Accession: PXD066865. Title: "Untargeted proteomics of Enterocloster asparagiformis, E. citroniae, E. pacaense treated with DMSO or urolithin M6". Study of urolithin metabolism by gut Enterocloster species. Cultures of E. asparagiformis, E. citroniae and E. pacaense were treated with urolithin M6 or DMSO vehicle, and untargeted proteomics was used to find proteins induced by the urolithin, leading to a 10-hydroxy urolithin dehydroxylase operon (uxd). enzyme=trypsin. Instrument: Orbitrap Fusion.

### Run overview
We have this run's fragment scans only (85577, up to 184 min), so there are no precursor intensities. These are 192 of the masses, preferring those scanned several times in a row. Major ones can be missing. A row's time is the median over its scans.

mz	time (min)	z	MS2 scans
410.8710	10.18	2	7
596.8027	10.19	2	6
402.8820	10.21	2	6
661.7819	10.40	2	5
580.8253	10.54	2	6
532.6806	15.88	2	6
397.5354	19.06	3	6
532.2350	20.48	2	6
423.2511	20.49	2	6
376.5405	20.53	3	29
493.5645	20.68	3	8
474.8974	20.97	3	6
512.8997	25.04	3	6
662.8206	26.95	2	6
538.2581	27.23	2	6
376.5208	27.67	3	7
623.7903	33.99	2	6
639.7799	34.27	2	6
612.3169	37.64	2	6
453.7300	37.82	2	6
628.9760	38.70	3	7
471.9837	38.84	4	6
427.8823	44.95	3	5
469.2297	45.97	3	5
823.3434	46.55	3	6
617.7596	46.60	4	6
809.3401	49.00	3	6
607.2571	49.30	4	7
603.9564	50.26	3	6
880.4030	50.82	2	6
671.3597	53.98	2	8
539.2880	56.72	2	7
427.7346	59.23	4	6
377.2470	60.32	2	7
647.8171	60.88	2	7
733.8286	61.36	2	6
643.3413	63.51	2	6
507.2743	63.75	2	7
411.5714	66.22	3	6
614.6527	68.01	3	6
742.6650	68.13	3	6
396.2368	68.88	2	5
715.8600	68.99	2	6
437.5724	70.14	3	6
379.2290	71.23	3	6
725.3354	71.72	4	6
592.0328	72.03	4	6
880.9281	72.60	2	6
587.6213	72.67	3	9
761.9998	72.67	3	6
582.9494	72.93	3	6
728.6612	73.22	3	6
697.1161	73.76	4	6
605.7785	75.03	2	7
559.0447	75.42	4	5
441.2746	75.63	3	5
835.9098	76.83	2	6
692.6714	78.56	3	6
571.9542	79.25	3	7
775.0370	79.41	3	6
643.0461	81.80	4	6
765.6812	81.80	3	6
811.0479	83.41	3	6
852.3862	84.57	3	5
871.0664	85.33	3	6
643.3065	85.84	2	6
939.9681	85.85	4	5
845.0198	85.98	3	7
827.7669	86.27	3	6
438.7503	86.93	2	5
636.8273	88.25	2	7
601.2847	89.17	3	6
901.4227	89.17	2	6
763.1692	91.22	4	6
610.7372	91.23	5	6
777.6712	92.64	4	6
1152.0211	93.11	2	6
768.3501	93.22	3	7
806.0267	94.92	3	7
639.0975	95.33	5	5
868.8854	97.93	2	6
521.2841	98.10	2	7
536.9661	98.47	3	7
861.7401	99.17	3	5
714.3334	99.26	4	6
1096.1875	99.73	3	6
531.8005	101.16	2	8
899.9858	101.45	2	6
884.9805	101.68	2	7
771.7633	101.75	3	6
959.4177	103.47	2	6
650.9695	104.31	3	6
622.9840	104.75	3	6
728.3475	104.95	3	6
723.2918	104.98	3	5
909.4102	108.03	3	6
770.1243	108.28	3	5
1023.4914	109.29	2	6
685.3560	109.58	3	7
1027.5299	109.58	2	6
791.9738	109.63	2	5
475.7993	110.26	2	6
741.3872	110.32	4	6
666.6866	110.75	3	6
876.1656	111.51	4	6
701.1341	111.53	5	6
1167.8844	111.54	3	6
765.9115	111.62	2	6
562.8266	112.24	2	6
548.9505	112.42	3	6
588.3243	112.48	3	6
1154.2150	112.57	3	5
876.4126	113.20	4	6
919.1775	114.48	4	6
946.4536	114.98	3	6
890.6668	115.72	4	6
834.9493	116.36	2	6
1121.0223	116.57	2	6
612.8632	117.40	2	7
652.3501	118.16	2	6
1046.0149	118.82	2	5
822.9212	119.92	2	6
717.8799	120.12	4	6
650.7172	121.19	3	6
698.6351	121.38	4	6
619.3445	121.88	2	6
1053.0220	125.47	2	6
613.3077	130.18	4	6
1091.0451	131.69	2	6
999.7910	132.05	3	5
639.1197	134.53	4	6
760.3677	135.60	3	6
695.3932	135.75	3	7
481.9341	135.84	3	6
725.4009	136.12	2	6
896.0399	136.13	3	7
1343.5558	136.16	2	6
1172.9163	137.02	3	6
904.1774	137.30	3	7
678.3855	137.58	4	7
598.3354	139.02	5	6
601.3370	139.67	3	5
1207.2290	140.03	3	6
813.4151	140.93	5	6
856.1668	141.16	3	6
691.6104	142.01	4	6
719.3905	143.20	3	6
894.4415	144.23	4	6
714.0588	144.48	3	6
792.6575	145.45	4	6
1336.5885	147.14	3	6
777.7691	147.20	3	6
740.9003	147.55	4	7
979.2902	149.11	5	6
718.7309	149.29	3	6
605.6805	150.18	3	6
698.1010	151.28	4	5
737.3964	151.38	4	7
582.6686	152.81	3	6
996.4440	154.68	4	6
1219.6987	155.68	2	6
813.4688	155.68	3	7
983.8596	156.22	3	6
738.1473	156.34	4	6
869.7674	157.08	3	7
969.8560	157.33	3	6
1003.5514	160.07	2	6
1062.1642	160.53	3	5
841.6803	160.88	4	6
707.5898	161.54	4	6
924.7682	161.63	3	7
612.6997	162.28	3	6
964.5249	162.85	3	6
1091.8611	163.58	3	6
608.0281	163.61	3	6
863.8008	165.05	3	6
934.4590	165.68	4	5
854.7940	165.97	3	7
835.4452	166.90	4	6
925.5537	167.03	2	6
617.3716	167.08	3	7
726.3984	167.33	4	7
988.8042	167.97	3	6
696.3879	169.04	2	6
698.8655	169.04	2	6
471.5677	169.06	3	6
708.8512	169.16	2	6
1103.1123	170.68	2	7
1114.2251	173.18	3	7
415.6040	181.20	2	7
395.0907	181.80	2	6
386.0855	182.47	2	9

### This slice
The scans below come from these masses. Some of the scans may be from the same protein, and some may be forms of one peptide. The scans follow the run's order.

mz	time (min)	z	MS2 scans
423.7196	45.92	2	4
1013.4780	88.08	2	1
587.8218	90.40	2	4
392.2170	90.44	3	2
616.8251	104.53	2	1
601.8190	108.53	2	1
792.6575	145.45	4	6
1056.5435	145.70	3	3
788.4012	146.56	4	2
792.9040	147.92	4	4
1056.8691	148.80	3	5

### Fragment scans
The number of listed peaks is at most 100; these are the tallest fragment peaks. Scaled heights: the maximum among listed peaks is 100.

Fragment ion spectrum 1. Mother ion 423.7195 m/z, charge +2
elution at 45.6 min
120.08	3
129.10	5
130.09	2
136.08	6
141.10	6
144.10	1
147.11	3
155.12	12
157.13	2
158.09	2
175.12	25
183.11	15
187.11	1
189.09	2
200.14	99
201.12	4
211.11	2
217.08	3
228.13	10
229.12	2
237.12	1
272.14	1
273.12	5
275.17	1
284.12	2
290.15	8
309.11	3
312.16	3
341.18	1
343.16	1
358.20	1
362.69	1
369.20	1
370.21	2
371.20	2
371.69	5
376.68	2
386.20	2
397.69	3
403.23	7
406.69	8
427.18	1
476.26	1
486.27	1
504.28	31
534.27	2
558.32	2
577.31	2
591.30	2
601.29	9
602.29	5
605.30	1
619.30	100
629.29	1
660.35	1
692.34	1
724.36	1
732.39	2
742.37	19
Putative peptide: NIDTIDR 0.99
From: Substrate-binding domain-containing protein (WMQ36_30060, A0ABV1DFR0, Enterocloster hominis)
Ions assigned: y1-NH3 at 158.09 | y1 at 175.12 | internal DT-CO at 189.09 | a2 at 200.14 | internal ID-CO at 201.12 | b2-NH3 at 211.11 | internal DT at 217.08 | b2 at 228.13 | internal ID at 229.12 | y2-H2O at 272.14 | y2-NH3 at 273.12 | y2 at 290.15 | b3 at 343.16 | y3-NH3 at 386.20 | y3 at 403.23 | b4-NH3 at 427.18 | y4-H2O at 486.27 | y4 at 504.28 | y5-H2O at 601.29 | y5 at 619.30 | y6 at 732.39

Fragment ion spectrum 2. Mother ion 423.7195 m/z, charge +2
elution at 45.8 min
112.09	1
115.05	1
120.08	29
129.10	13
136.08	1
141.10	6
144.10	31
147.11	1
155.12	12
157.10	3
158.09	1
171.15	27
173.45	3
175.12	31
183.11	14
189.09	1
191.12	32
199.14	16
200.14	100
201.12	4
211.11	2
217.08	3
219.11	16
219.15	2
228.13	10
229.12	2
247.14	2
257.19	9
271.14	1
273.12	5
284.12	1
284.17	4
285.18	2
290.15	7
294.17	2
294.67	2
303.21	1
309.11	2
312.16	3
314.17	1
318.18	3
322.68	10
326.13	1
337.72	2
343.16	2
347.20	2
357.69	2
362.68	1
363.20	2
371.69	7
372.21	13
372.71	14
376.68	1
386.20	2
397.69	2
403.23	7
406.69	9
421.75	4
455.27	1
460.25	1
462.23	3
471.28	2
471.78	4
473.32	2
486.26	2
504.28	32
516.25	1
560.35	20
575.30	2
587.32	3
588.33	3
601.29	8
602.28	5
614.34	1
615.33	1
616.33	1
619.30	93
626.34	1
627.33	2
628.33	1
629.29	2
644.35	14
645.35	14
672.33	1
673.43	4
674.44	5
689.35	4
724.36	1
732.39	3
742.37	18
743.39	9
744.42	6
The same precursor as scan 1 and at about the same time. Recurring here: that scan's b2, b3, y1, y2, y3, y4, y5 and y6.
Putative peptide: NIDTIDR 0.99
From: Substrate-binding domain-containing protein (WMQ36_30060, A0ABV1DFR0, Enterocloster hominis)
Ions assigned: Imm-R-NH3 at 112.09 | y1-NH3 at 158.09 | y1 at 175.12 | internal DT-CO at 189.09 | a2 at 200.14 | internal ID-CO at 201.12 | b2-NH3 at 211.11 | internal DT at 217.08 | b2 at 228.13 | internal ID at 229.12 | y2-NH3 at 273.12 | y2 at 290.15 | b3-NH3 at 326.13 | b3 at 343.16 | y6-H2O++ at 357.69 | y3-NH3 at 386.20 | y3 at 403.23 | y4-H2O at 486.26 | y4 at 504.28 | y5-H2O at 601.29 | y5-NH3 at 602.28 | y5 at 619.30 | y6 at 732.39

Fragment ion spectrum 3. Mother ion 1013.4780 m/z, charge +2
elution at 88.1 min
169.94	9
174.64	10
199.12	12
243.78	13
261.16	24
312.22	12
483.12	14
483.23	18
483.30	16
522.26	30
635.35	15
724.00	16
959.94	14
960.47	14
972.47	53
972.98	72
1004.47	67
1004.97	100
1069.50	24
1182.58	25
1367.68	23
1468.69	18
Putative peptide: QPSSSATGQLDM(+15.99)TALNFNK 0.90
From: Substrate-binding domain-containing protein (WMQ36_30060, A0ABV1DFR0, Enterocloster hominis)
Ions assigned: y2 at 261.16 | y4 at 522.26 | y5 at 635.35 | parent-H2O++ at 1004.47 | parent-NH3++ at 1004.97 | y9 at 1069.50 | y10 at 1182.58 | y12 at 1367.68 | y13 at 1468.69

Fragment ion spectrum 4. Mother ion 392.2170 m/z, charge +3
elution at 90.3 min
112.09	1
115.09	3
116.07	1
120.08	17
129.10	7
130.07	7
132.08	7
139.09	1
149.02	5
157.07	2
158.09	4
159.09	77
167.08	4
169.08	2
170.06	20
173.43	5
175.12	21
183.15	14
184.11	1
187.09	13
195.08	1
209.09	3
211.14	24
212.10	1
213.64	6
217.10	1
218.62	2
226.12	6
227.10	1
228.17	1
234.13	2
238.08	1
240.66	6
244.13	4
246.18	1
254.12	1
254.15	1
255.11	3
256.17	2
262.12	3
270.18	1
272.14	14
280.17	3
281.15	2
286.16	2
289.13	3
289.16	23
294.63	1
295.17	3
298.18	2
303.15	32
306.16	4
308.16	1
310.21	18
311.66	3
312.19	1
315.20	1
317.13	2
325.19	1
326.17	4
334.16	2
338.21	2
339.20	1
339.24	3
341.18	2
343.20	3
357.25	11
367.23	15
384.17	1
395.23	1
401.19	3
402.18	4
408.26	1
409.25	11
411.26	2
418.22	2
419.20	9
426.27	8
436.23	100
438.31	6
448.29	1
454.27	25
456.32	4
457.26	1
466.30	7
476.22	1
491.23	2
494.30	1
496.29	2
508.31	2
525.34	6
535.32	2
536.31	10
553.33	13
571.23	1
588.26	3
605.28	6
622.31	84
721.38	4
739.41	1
Putative peptide: DKPLVWFNR 0.98
From: Substrate-binding domain-containing protein (WMQ36_30060, A0ABV1DFR0, Enterocloster hominis)
Ions assigned: Imm-R-NH3 at 112.09 | Imm-F at 120.08 | y1-NH3 at 158.09 | Imm-W at 159.09 | y1 at 175.12 | internal PL-CO at 183.15 | internal PL at 211.14 | y3++ at 218.62 | b2-H2O at 226.12 | b2-NH3 at 227.10 | b2 at 244.13 | internal FN at 262.12 | y2-NH3 at 272.14 | internal VW at 286.16 | y2 at 289.16 | y4-NH3++ at 303.15 | internal WF-CO at 306.16 | internal PLV at 310.21 | y4++ at 311.66 | internal WF at 334.16 | internal KPL at 339.24 | b3 at 341.18 | y3-H2O at 418.22 | y3-NH3 at 419.20 | a4 at 426.27 | y3 at 436.23 | internal KPLV at 438.31 | b4 at 454.27 | internal PLVW at 496.29 | a5 at 525.34 | b5-H2O at 535.32 | b5-NH3 at 536.31 | b5 at 553.33 | y4-NH3 at 605.28 | y4 at 622.31 | y5 at 721.38 | b6 at 739.41

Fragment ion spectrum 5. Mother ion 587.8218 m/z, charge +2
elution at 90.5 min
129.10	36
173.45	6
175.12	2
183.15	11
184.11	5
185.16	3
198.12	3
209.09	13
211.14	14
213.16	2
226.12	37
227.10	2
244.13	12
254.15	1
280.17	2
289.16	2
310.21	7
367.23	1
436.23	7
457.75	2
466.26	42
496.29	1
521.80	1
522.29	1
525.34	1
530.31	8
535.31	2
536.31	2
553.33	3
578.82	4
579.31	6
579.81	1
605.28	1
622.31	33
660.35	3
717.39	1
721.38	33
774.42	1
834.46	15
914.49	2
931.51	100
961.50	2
Same neutral mass as scan 4, at another charge and at about the same time. Shared peaks include scan 4's b2, b5, y1, y2, y3, y4 and y5.
Putative peptide: DKPLVWFNR 0.99
From: Substrate-binding domain-containing protein (WMQ36_30060, A0ABV1DFR0, Enterocloster hominis)
Ions assigned: y1 at 175.12 | internal PL-CO at 183.15 | internal LV-CO at 185.16 | internal PL at 211.14 | internal LV at 213.16 | b2-H2O at 226.12 | b2-NH3 at 227.10 | b2 at 244.13 | y2 at 289.16 | internal PLV at 310.21 | y3 at 436.23 | y7-NH3++ at 457.75 | y7++ at 466.26 | internal PLVW at 496.29 | y8-NH3++ at 521.80 | a5 at 525.34 | y8++ at 530.31 | b5-NH3 at 536.31 | b5 at 553.33 | parent-H2O++ at 578.82 | parent-H2O++ iso1 at 579.31 | y4-NH3 at 605.28 | y4 at 622.31 | y5 at 721.38 | y6 at 834.46 | y7-NH3 at 914.49 | y7 at 931.51

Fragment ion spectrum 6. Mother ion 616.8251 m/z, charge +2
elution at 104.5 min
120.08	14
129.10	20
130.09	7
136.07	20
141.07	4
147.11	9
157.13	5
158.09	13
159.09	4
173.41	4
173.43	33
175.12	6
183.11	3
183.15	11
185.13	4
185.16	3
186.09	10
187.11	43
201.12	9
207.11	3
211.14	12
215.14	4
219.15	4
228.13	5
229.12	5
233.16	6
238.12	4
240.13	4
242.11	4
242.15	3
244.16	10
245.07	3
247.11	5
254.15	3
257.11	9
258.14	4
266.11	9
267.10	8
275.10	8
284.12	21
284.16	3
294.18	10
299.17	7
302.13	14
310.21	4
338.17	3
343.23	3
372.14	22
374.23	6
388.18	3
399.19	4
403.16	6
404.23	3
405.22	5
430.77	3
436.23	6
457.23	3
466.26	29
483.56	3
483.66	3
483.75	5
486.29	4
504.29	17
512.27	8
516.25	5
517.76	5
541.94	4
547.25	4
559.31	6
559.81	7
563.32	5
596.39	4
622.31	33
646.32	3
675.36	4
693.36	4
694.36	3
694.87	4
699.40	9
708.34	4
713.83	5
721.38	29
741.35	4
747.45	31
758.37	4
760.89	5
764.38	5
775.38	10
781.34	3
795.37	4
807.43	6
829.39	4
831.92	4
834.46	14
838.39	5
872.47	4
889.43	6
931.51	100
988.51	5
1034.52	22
Relative to scan 4, the neutral mass is about 58.01 Da heavier. Recurring here: that scan's y1, y3, y4 and y5. Moved by the same mass: scan 4's b2 to 302.13, b3 to 399.19, b4 to 512.27.
Putative peptide: DK(+58.01)PLVWFNR 0.75
From: Substrate-binding domain-containing protein (WMQ36_30060, A0ABV1DFR0, Enterocloster hominis), if the peptide is right
Ions assigned: Imm-F at 120.08 | y1-NH3 at 158.09 | Imm-W at 159.09 | y1 at 175.12 | b2-H2O at 284.12 | b2 at 302.13 | internal PLV at 310.21 | b3 at 399.19 | y3 at 436.23 | y7++ at 466.26 | b4 at 512.27 | y8++ at 559.31 | y8++ iso1 at 559.81 | y4 at 622.31 | y5 at 721.38 | y6 at 834.46 | y7 at 931.51

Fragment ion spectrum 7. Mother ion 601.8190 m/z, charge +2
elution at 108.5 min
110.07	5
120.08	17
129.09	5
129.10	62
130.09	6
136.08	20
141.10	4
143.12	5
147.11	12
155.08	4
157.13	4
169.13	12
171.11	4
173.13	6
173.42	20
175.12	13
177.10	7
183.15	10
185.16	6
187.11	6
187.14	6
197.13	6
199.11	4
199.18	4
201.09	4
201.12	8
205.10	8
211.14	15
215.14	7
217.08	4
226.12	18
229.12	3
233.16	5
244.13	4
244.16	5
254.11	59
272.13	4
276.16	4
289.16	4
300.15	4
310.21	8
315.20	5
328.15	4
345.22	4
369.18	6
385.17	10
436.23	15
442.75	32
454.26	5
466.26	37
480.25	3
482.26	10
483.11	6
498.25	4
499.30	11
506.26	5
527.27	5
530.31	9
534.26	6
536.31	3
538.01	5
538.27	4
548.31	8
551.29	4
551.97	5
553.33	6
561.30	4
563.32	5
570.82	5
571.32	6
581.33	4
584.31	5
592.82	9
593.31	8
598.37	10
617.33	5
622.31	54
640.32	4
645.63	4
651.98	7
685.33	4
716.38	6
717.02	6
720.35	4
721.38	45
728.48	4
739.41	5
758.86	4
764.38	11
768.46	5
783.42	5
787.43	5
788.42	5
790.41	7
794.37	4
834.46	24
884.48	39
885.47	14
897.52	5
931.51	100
Compared with scan 4, the neutral mass is about 27.99 Da heavier. Shared peaks include that scan's y1, y2, y3, y4 and y5. Moved by the same mass: that scan's b2 to 272.13, b3 to 369.18, b4 to 482.26, b5 to 581.33.
Putative peptide: (+27.99)-DKPLVWFNR 0.85
From: Substrate-binding domain-containing protein (WMQ36_30060, A0ABV1DFR0, Enterocloster hominis)
Ions assigned: Imm-F at 120.08 | y1 at 175.12 | internal PL-CO at 183.15 | internal PL at 211.14 | a2 at 244.13 | b2-H2O at 254.11 | b2 at 272.13 | y2 at 289.16 | internal PLV at 310.21 | b3 at 369.18 | y3 at 436.23 | a4 at 454.26 | y7++ at 466.26 | b4 at 482.26 | y8++ at 530.31 | a5 at 553.33 | b5-H2O at 563.32 | b5 at 581.33 | parent-H2O++ at 592.82 | parent-NH3++ at 593.31 | y4 at 622.31 | y5 at 721.38 | y6 at 834.46 | y7 at 931.51

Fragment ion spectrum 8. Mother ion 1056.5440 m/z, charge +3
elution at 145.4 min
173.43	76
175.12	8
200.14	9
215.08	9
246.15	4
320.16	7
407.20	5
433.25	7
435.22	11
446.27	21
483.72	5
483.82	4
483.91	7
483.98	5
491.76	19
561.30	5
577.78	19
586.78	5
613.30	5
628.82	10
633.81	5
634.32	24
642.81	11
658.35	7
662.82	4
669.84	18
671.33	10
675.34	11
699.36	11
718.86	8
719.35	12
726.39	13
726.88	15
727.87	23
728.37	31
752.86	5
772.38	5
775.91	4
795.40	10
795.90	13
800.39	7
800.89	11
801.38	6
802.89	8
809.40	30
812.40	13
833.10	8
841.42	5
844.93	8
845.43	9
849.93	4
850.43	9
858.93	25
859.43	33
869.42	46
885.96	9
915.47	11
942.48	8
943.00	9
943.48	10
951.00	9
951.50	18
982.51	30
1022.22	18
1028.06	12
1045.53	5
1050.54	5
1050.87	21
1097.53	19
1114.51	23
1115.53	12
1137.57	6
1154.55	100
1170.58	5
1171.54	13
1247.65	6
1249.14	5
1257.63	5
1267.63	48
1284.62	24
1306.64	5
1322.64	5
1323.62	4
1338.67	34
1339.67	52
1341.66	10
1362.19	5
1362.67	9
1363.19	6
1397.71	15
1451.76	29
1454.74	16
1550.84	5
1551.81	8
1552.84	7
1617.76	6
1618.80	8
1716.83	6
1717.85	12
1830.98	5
Putative peptide: NIDTIDRNGDGIIGYVLAIGDIGHNDSIAR 0.99
From: Substrate-binding domain-containing protein (WMQ36_30060, A0ABV1DFR0, Enterocloster hominis)
Ions assigned: y1 at 175.12 | a2 at 200.14 | y2 at 246.15 | internal GYV at 320.16 | internal IGYV at 433.25 | y8++ at 435.22 | y4 at 446.27 | y9++ at 491.76 | y5 at 561.30 | y11++ at 577.78 | b12-H2O++ at 633.81 | y12++ at 634.32 | b12++ at 642.81 | y13++ at 669.84 | y6 at 675.34 | b13++ at 699.36 | b14-H2O++ at 718.86 | b14-NH3++ at 719.35 | y14++ at 726.39 | y14++ iso1 at 726.88 | b14++ at 727.87 | b14++ iso1 at 728.37 | y15++ at 775.91 | b15-H2O++ at 800.39 | b15-NH3++ at 800.89 | b15++ at 809.40 | y7 at 812.40 | b16-H2O++ at 849.93 | b16-NH3++ at 850.43 | b16++ at 858.93 | b16++ iso1 at 859.43 | y8 at 869.42 | y17++ at 885.96 | b17++ at 915.47 | b8 at 942.48 | b18++ at 951.00 | b18++ iso1 at 951.50 | y9 at 982.51 | parent-H2O+++ at 1050.54 | parent-NH3+++ at 1050.87 | y10 at 1097.53 | b10 at 1114.51 | y11 at 1154.55 | y23++ at 1170.58 | b11 at 1171.54 | y12 at 1267.63 | b12 at 1284.62 | y13 at 1338.67 | y13 iso1 at 1339.67 | b13 at 1397.71 | y14 at 1451.76 | b14 at 1454.74 | y15 at 1550.84 | b15 at 1617.76 | b16 at 1716.83

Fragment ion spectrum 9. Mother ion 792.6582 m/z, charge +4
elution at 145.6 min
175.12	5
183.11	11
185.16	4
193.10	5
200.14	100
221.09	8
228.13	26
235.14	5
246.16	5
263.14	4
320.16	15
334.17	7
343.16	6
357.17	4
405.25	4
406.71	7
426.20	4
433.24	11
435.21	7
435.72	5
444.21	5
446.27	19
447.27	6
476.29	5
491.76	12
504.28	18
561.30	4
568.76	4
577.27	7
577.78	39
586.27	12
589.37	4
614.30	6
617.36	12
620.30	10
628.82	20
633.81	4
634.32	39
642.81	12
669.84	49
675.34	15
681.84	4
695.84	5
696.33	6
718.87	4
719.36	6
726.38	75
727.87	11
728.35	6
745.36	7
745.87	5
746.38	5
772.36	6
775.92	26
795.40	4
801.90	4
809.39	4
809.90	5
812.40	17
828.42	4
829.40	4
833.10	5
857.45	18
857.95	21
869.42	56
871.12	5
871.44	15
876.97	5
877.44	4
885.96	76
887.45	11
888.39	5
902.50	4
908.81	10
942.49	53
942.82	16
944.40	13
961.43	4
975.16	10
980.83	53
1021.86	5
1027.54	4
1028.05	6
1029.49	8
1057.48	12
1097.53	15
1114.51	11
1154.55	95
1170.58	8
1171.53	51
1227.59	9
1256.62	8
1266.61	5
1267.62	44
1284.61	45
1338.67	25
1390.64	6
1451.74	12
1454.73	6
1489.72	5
The same neutral mass as scan 8, in a different charge state and at about the same time. Recurring here: scan 8's y12, y12++, y13, y13++, y14, y14++, y15++ and y17++.
Putative peptide: NIDTIDRNGDGIIGYVLAIGDIGHNDSIAR 0.99
From: Substrate-binding domain-containing protein (WMQ36_30060, A0ABV1DFR0, Enterocloster hominis)
Ions assigned: y1 at 175.12 | internal GY-CO at 193.10 | a2 at 200.14 | internal GY at 221.09 | b2 at 228.13 | internal YV-CO at 235.14 | y2 at 246.16 | internal YV at 263.14 | internal GYV at 320.16 | internal IGY at 334.17 | b3 at 343.16 | internal AIGD at 357.17 | y7++ at 406.71 | b4-H2O at 426.20 | internal IGYV at 433.24 | y8++ at 435.21 | b4 at 444.21 | y4 at 446.27 | y9++ at 491.76 | y5 at 561.30 | b11-H2O++ at 577.27 | y11++ at 577.78 | b11++ at 586.27 | b12-H2O++ at 633.81 | y12++ at 634.32 | b12++ at 642.81 | y13++ at 669.84 | y6 at 675.34 | b14-H2O++ at 718.87 | b14-NH3++ at 719.36 | y14++ at 726.38 | b14++ at 727.87 | y15++ at 775.92 | b15++ at 809.39 | y7 at 812.40 | b7 at 828.42 | y16++ at 857.45 | y16++ iso1 at 857.95 | y8 at 869.42 | y25+++ at 871.12 | y17-NH3++ at 877.44 | y17++ at 885.96 | y26+++ at 908.81 | y18++ at 942.49 | y28+++ at 980.83 | y20++ at 1027.54 | y10 at 1097.53 | b10 at 1114.51 | y11 at 1154.55 | b11 at 1171.53 | a12 at 1256.62 | b12-H2O at 1266.61 | y12 at 1267.62 | b12 at 1284.61 | y13 at 1338.67 | y14 at 1451.74 | b14 at 1454.73

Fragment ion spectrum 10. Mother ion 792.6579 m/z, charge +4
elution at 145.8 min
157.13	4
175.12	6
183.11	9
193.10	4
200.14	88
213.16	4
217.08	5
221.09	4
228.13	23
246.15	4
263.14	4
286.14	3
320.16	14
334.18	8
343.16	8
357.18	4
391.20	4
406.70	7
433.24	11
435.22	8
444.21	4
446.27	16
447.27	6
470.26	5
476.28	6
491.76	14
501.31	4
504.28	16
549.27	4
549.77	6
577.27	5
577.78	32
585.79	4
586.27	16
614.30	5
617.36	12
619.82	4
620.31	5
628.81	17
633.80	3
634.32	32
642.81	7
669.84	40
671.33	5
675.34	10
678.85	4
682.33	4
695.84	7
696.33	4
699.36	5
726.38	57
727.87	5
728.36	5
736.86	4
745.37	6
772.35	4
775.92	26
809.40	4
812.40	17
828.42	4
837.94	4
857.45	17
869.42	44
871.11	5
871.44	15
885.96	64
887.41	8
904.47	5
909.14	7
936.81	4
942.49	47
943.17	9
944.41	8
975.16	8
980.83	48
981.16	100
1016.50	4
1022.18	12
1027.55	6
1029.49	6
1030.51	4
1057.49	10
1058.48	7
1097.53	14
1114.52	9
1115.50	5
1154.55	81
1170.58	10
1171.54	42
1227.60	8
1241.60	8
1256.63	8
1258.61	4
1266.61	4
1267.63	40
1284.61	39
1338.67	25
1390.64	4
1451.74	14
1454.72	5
Same precursor as scan 9 and at about the same time. Recurring here: that scan's y14++, y15++, y16++, y17++, y18++, y20++, y25+++ and y28+++.
Putative peptide: NIDTIDRNGDGIIGYVLAIGDIGHNDSIAR 0.99
From: Substrate-binding domain-containing protein (WMQ36_30060, A0ABV1DFR0, Enterocloster hominis)
Ions assigned: y1 at 175.12 | internal GY-CO at 193.10 | a2 at 200.14 | internal VL at 213.16 | internal DT at 217.08 | internal GY at 221.09 | b2 at 228.13 | y2 at 246.15 | internal YV at 263.14 | internal DGI at 286.14 | internal GYV at 320.16 | internal IGY at 334.18 | b3 at 343.16 | internal AIGD at 357.18 | y7++ at 406.70 | internal IGYV at 433.24 | y8++ at 435.22 | b4 at 444.21 | y4 at 446.27 | y9++ at 491.76 | y10++ at 549.27 | b11-H2O++ at 577.27 | y11++ at 577.78 | b11++ at 586.27 | b12-H2O++ at 633.80 | y12++ at 634.32 | b12++ at 642.81 | y13++ at 669.84 | y6 at 675.34 | b13++ at 699.36 | y14++ at 726.38 | b14++ at 727.87 | y15++ at 775.92 | b15++ at 809.40 | y7 at 812.40 | b7 at 828.42 | y16++ at 857.45 | y8 at 869.42 | y25+++ at 871.11 | y17++ at 885.96 | y18++ at 942.49 | y28+++ at 980.83 | y28+++ iso1 at 981.16 | y20++ at 1027.55 | y10 at 1097.53 | b10 at 1114.52 | y11 at 1154.55 | b11 at 1171.54 | a12 at 1256.63 | b12-H2O at 1266.61 | y12 at 1267.63 | b12 at 1284.61 | y13 at 1338.67 | y14 at 1451.74 | b14 at 1454.72

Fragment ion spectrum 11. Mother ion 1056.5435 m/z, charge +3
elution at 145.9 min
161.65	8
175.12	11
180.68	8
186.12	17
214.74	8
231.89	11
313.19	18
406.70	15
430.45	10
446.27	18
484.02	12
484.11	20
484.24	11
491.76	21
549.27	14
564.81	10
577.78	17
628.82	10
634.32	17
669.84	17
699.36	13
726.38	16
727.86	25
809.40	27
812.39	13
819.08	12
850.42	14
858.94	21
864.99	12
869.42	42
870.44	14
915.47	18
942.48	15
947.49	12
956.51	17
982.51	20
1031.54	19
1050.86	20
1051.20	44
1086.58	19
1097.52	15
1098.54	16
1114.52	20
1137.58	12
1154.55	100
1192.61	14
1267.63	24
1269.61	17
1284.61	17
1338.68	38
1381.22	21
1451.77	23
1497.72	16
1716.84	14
The same precursor as scan 8. The peaks in common include scan 8's y11, y11++, y12, y12++, y13, y13++, y14 and y14++.
Putative peptide: NIDTIDRNGDGIIGYVLAIGDIGHNDSIAR 0.99
From: Substrate-binding domain-containing protein (WMQ36_30060, A0ABV1DFR0, Enterocloster hominis)
Ions assigned: y1 at 175.12 | y7++ at 406.70 | y4 at 446.27 | y9++ at 491.76 | y10++ at 549.27 | y11++ at 577.78 | y12++ at 634.32 | y13++ at 669.84 | b13++ at 699.36 | y14++ at 726.38 | b14++ at 727.86 | b15++ at 809.40 | y7 at 812.39 | b16-NH3++ at 850.42 | b16++ at 858.94 | y8 at 869.42 | b17++ at 915.47 | b18-NH3++ at 942.48 | y9 at 982.51 | parent-NH3+++ at 1050.86 | parent-NH3+++ iso1 at 1051.20 | y10 at 1097.52 | b10 at 1114.52 | y11 at 1154.55 | y12 at 1267.63 | b12 at 1284.61 | y13 at 1338.68 | y14 at 1451.77 | b16 at 1716.84

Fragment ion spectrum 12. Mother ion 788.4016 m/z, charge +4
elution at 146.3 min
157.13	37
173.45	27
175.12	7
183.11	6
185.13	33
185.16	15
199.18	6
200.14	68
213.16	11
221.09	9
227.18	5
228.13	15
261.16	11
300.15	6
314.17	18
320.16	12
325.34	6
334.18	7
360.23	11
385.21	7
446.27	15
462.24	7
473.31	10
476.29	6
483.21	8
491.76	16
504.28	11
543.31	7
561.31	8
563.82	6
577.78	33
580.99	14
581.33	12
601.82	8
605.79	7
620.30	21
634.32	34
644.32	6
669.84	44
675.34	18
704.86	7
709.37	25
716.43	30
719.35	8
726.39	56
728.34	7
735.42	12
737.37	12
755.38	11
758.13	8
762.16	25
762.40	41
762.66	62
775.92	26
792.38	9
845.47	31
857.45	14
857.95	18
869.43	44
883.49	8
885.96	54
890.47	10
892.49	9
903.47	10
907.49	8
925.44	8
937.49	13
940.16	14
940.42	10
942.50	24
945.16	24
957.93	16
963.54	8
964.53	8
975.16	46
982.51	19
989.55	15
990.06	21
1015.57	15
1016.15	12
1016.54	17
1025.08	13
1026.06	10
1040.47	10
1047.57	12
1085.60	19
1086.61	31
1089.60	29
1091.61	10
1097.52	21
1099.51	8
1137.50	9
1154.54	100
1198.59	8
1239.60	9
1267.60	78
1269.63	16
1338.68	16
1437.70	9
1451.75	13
Against scan 10, this peptide measures about 17.03 Da lighter. Shared peaks include scan 10's y13, y13++, y14, y14++, y15++, y16++, y17++ and y18++. Moved by the same mass, divided by the ion's charge: scan 10's b12 to 1267.60, b14 to 1437.70, b14++ to 719.35, y28+++ to 975.16.
Putative peptide: NIDTIDRN(-17.03)GDGIIGYVLAIGDIGHNDSIAR 0.60
From: Substrate-binding domain-containing protein (WMQ36_30060, A0ABV1DFR0, Enterocloster hominis), if the peptide is right
Ions assigned: internal LA-CO at 157.13 | y1 at 175.12 | internal LA at 185.13 | internal VL-CO at 185.16 | internal II-CO at 199.18 | a2 at 200.14 | internal VL at 213.16 | internal GY at 221.09 | internal II at 227.18 | b2 at 228.13 | internal GYV at 320.16 | internal IGY at 334.18 | y4 at 446.27 | y9++ at 491.76 | y5 at 561.31 | y11++ at 577.78 | y12++ at 634.32 | y13++ at 669.84 | y6 at 675.34 | b14++ at 719.35 | y14++ at 726.39 | y15++ at 775.92 | b15-NH3++ at 792.38 | y16++ at 857.45 | y16++ iso1 at 857.95 | y8 at 869.43 | y17++ at 885.96 | b8 at 925.44 | y18++ at 942.50 | y28+++ at 975.16 | y9 at 982.51 | y10 at 1097.52 | y11 at 1154.54 | a12 at 1239.60 | b12 at 1267.60 | y13 at 1338.68 | b14 at 1437.70 | y14 at 1451.75

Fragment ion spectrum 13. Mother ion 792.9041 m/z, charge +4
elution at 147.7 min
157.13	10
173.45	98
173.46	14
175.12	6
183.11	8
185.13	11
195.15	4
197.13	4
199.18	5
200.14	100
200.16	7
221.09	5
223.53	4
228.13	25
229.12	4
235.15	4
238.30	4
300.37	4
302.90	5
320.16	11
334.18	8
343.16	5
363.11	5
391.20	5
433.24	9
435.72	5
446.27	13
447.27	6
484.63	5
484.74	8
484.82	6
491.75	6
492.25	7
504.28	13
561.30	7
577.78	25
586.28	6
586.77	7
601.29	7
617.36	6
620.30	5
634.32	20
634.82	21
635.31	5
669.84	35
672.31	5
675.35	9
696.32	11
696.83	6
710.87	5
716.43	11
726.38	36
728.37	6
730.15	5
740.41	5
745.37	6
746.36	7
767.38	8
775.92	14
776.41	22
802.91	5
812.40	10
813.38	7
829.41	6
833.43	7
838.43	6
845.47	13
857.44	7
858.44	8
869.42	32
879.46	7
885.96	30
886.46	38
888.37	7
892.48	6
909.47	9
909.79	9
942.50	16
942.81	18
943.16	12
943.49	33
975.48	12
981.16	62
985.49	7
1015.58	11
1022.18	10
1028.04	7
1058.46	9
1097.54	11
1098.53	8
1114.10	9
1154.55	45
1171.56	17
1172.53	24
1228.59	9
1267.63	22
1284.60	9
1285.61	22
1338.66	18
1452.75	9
Relative to scan 8, this peptide measures about 0.98 Da heavier. Recurring here: that scan's y11++, y12, y12++, y13, y13++, y14++, y15++ and y17++. Shifted by that mass, divided by the ion's charge: scan 8's b11 to 1172.53, b12 to 1285.61, b14++ to 728.37.
Putative peptide: NIDTIDRN(+0.98)GDGIIGYVLAIGDIGHNDSIAR 0.85
From: Substrate-binding domain-containing protein (WMQ36_30060, A0ABV1DFR0, Enterocloster hominis)
Ions assigned: internal LA-CO at 157.13 | y1 at 175.12 | internal LA at 185.13 | a2 at 200.14 | internal GY at 221.09 | b2 at 228.13 | internal ID at 229.12 | internal GYV at 320.16 | internal IGY at 334.18 | b3 at 343.16 | internal IGYV at 433.24 | y4 at 446.27 | y9++ at 491.75 | y9++ iso1 at 492.25 | y5 at 561.30 | y11++ at 577.78 | b11++ at 586.77 | y12++ at 634.32 | y12++ iso1 at 634.82 | y13++ at 669.84 | b6 at 672.31 | y6 at 675.35 | y14++ at 726.38 | b14++ at 728.37 | y15++ at 775.92 | y15++ iso1 at 776.41 | y7 at 812.40 | y16++ at 857.44 | y8 at 869.42 | y17++ at 885.96 | y17++ iso1 at 886.46 | y18++ at 942.50 | y27+++ at 942.81 | y28+++ at 981.16 | b20-NH3++ at 1028.04 | y10 at 1097.54 | y11 at 1154.55 | b11 at 1172.53 | y12 at 1267.63 | b12 at 1285.61 | y13 at 1338.66

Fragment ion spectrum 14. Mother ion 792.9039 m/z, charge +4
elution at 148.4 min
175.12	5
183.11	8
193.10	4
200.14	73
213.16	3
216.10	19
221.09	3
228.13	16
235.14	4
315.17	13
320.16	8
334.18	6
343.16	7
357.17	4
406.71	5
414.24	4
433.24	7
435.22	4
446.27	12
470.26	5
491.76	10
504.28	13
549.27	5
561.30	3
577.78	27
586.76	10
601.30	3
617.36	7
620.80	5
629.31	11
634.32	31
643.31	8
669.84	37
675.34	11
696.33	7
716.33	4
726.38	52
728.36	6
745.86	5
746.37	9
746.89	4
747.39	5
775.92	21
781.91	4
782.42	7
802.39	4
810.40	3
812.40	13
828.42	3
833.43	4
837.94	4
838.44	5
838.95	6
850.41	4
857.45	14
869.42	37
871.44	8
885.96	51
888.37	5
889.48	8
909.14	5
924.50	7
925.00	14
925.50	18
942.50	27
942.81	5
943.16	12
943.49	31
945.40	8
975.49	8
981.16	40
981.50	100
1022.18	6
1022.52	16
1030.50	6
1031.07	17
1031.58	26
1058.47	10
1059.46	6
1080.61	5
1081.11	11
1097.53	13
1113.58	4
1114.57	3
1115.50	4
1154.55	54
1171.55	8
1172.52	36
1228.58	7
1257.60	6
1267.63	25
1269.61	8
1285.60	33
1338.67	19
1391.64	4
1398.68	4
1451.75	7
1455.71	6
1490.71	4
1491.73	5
Same precursor as scan 13. Recurring here: that scan's y13++, y14++, y15++, y16++, y17++, y18++, y27+++ and y28+++.
Putative peptide: NIDTIDRN(+0.98)GDGIIGYVLAIGDIGHNDSIAR 0.95
From: Substrate-binding domain-containing protein (WMQ36_30060, A0ABV1DFR0, Enterocloster hominis)
Ions assigned: y1 at 175.12 | internal GY-CO at 193.10 | a2 at 200.14 | internal VL at 213.16 | internal GY at 221.09 | b2 at 228.13 | a3 at 315.17 | internal GYV at 320.16 | internal IGY at 334.18 | b3 at 343.16 | internal AIGD at 357.17 | y7++ at 406.71 | internal IGYV at 433.24 | y8++ at 435.22 | y4 at 446.27 | y9++ at 491.76 | y10++ at 549.27 | y5 at 561.30 | y11++ at 577.78 | b11++ at 586.76 | y12++ at 634.32 | b12++ at 643.31 | y13++ at 669.84 | y6 at 675.34 | y14++ at 726.38 | b14++ at 728.36 | y15++ at 775.92 | y7 at 812.40 | b7 at 828.42 | b16-H2O++ at 850.41 | y16++ at 857.45 | y8 at 869.42 | y25+++ at 871.44 | y17++ at 885.96 | y26+++ at 909.14 | y18++ at 942.50 | y27+++ at 942.81 | y28+++ at 981.16 | y10 at 1097.53 | y22++ at 1113.58 | b10 at 1115.50 | y11 at 1154.55 | b11 at 1172.52 | a12 at 1257.60 | y12 at 1267.63 | b12 at 1285.60 | y13 at 1338.67 | b13 at 1398.68 | y14 at 1451.75 | b14 at 1455.71

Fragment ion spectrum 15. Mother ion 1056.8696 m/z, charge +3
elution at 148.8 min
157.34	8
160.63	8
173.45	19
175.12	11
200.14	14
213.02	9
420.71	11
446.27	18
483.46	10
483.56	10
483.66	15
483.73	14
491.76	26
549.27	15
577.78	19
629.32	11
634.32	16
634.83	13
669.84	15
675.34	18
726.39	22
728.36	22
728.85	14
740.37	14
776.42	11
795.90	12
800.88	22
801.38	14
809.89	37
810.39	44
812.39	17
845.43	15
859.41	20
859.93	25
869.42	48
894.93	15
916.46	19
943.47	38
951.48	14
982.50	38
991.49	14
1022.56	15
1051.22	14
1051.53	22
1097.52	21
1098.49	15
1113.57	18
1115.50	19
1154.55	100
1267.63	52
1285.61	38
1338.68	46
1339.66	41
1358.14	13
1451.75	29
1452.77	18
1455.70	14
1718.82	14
The same neutral mass as scan 13, at another charge. Shared peaks include scan 13's y10, y11, y11++, y12, y12++, y13, y13++ and y14++.
Putative peptide: NIDTIDRN(+0.98)GDGIIGYVLAIGDIGHNDSIAR 0.90; or N(+0.98)IDTIDRNGDGIIGYVLAIGDIGHNDSIAR 0.05
These differ only in where the modification sits.
From: Substrate-binding domain-containing protein (WMQ36_30060, A0ABV1DFR0, Enterocloster hominis)
Ions assigned under the best match: y1 at 175.12 | a2 at 200.14 | y4 at 446.27 | y9++ at 491.76 | y10++ at 549.27 | y11++ at 577.78 | y12++ at 634.32 | y13++ at 669.84 | y6 at 675.34 | y14++ at 726.39 | b14++ at 728.36 | b15-H2O++ at 800.88 | b15-NH3++ at 801.38 | b15++ at 809.89 | b15++ iso1 at 810.39 | y7 at 812.39 | b16++ at 859.41 | y8 at 869.42 | b18++ at 951.48 | y9 at 982.50 | y10 at 1097.52 | y22++ at 1113.57 | b10 at 1115.50 | y11 at 1154.55 | y12 at 1267.63 | b12 at 1285.61 | y13 at 1338.68 | y14 at 1451.75 | b14 at 1455.70

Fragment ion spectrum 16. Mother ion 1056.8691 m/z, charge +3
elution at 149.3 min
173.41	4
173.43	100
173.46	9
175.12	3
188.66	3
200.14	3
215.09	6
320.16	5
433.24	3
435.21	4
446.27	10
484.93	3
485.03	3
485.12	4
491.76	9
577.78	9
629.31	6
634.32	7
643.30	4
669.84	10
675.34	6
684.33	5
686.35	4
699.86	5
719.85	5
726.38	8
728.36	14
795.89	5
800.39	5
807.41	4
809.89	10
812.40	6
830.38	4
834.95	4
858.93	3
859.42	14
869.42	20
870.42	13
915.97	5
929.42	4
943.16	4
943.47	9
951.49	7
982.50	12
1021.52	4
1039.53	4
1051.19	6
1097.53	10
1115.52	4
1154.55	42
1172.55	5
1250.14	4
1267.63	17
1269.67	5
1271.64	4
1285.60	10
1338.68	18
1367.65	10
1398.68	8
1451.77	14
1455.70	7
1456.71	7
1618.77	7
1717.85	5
Same neutral mass as scan 14, at another charge. Recurring here: that scan's y11, y11++, y12, y12++, y13, y13++, y14 and y14++.
Putative peptide: NIDTIDRN(+0.98)GDGIIGYVLAIGDIGHNDSIAR 0.65; or N(+0.98)IDTIDRNGDGIIGYVLAIGDIGHNDSIAR 0.30
These differ only in where the modification sits.
From: Substrate-binding domain-containing protein (WMQ36_30060, A0ABV1DFR0, Enterocloster hominis)
Ions assigned under the best match: y1 at 175.12 | a2 at 200.14 | internal GYV at 320.16 | internal IGYV at 433.24 | y8++ at 435.21 | y4 at 446.27 | y9++ at 491.76 | y11++ at 577.78 | y12++ at 634.32 | b12++ at 643.30 | y13++ at 669.84 | y6 at 675.34 | b14-NH3++ at 719.85 | y14++ at 726.38 | b14++ at 728.36 | b15++ at 809.89 | y7 at 812.40 | b16++ at 859.42 | y8 at 869.42 | b17++ at 915.97 | b18++ at 951.49 | y9 at 982.50 | parent-NH3+++ at 1051.19 | y10 at 1097.53 | y11 at 1154.55 | y12 at 1267.63 | b12 at 1285.60 | y13 at 1338.68 | b13 at 1398.68 | y14 at 1451.77 | b14 at 1455.70 | b14 iso1 at 1456.71 | b15 at 1618.77 | b16 at 1717.85

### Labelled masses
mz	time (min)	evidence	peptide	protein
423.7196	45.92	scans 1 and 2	NIDTIDR	Substrate-binding domain-containing protein (A0ABV1DFR0)
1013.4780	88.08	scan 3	QPSSSATGQLDM(+15.99)TALNFNK	Substrate-binding domain-containing protein (A0ABV1DFR0)
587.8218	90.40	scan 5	DKPLVWFNR	Substrate-binding domain-containing protein (A0ABV1DFR0)
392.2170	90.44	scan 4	DKPLVWFNR	Substrate-binding domain-containing protein (A0ABV1DFR0)
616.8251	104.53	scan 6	DK(+58.01)PLVWFNR (uncertain)	Substrate-binding domain-containing protein (A0ABV1DFR0), if the peptide is right
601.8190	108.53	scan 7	(+27.99)-DKPLVWFNR	Substrate-binding domain-containing protein (A0ABV1DFR0)
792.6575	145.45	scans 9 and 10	NIDTIDRNGDGIIGYVLAIGDIGHNDSIAR	Substrate-binding domain-containing protein (A0ABV1DFR0)
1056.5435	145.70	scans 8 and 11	NIDTIDRNGDGIIGYVLAIGDIGHNDSIAR	Substrate-binding domain-containing protein (A0ABV1DFR0)
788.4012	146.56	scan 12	NIDTIDRN(-17.03)GDGIIGYVLAIGDIGHNDSIAR (uncertain)	Substrate-binding domain-containing protein (A0ABV1DFR0), if the peptide is right
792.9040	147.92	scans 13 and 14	NIDTIDRN(+0.98)GDGIIGYVLAIGDIGHNDSIAR	Substrate-binding domain-containing protein (A0ABV1DFR0)
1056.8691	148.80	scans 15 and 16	NIDTIDRN(+0.98)GDGIIGYVLAIGDIGHNDSIAR (site uncertain)	Substrate-binding domain-containing protein (A0ABV1DFR0)

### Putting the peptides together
- Scans 1, 2, 3, 4, 5, 7, 8, 9, 10, 11, 13, 14, 15 and 16: 4 peptides of Substrate-binding domain-containing protein (WMQ36_30060, A0ABV1DFR0, Enterocloster hominis). These scans cover residues 64-91 and 118-147 of its 298 residues. Scans 6 and 12 may belong here too.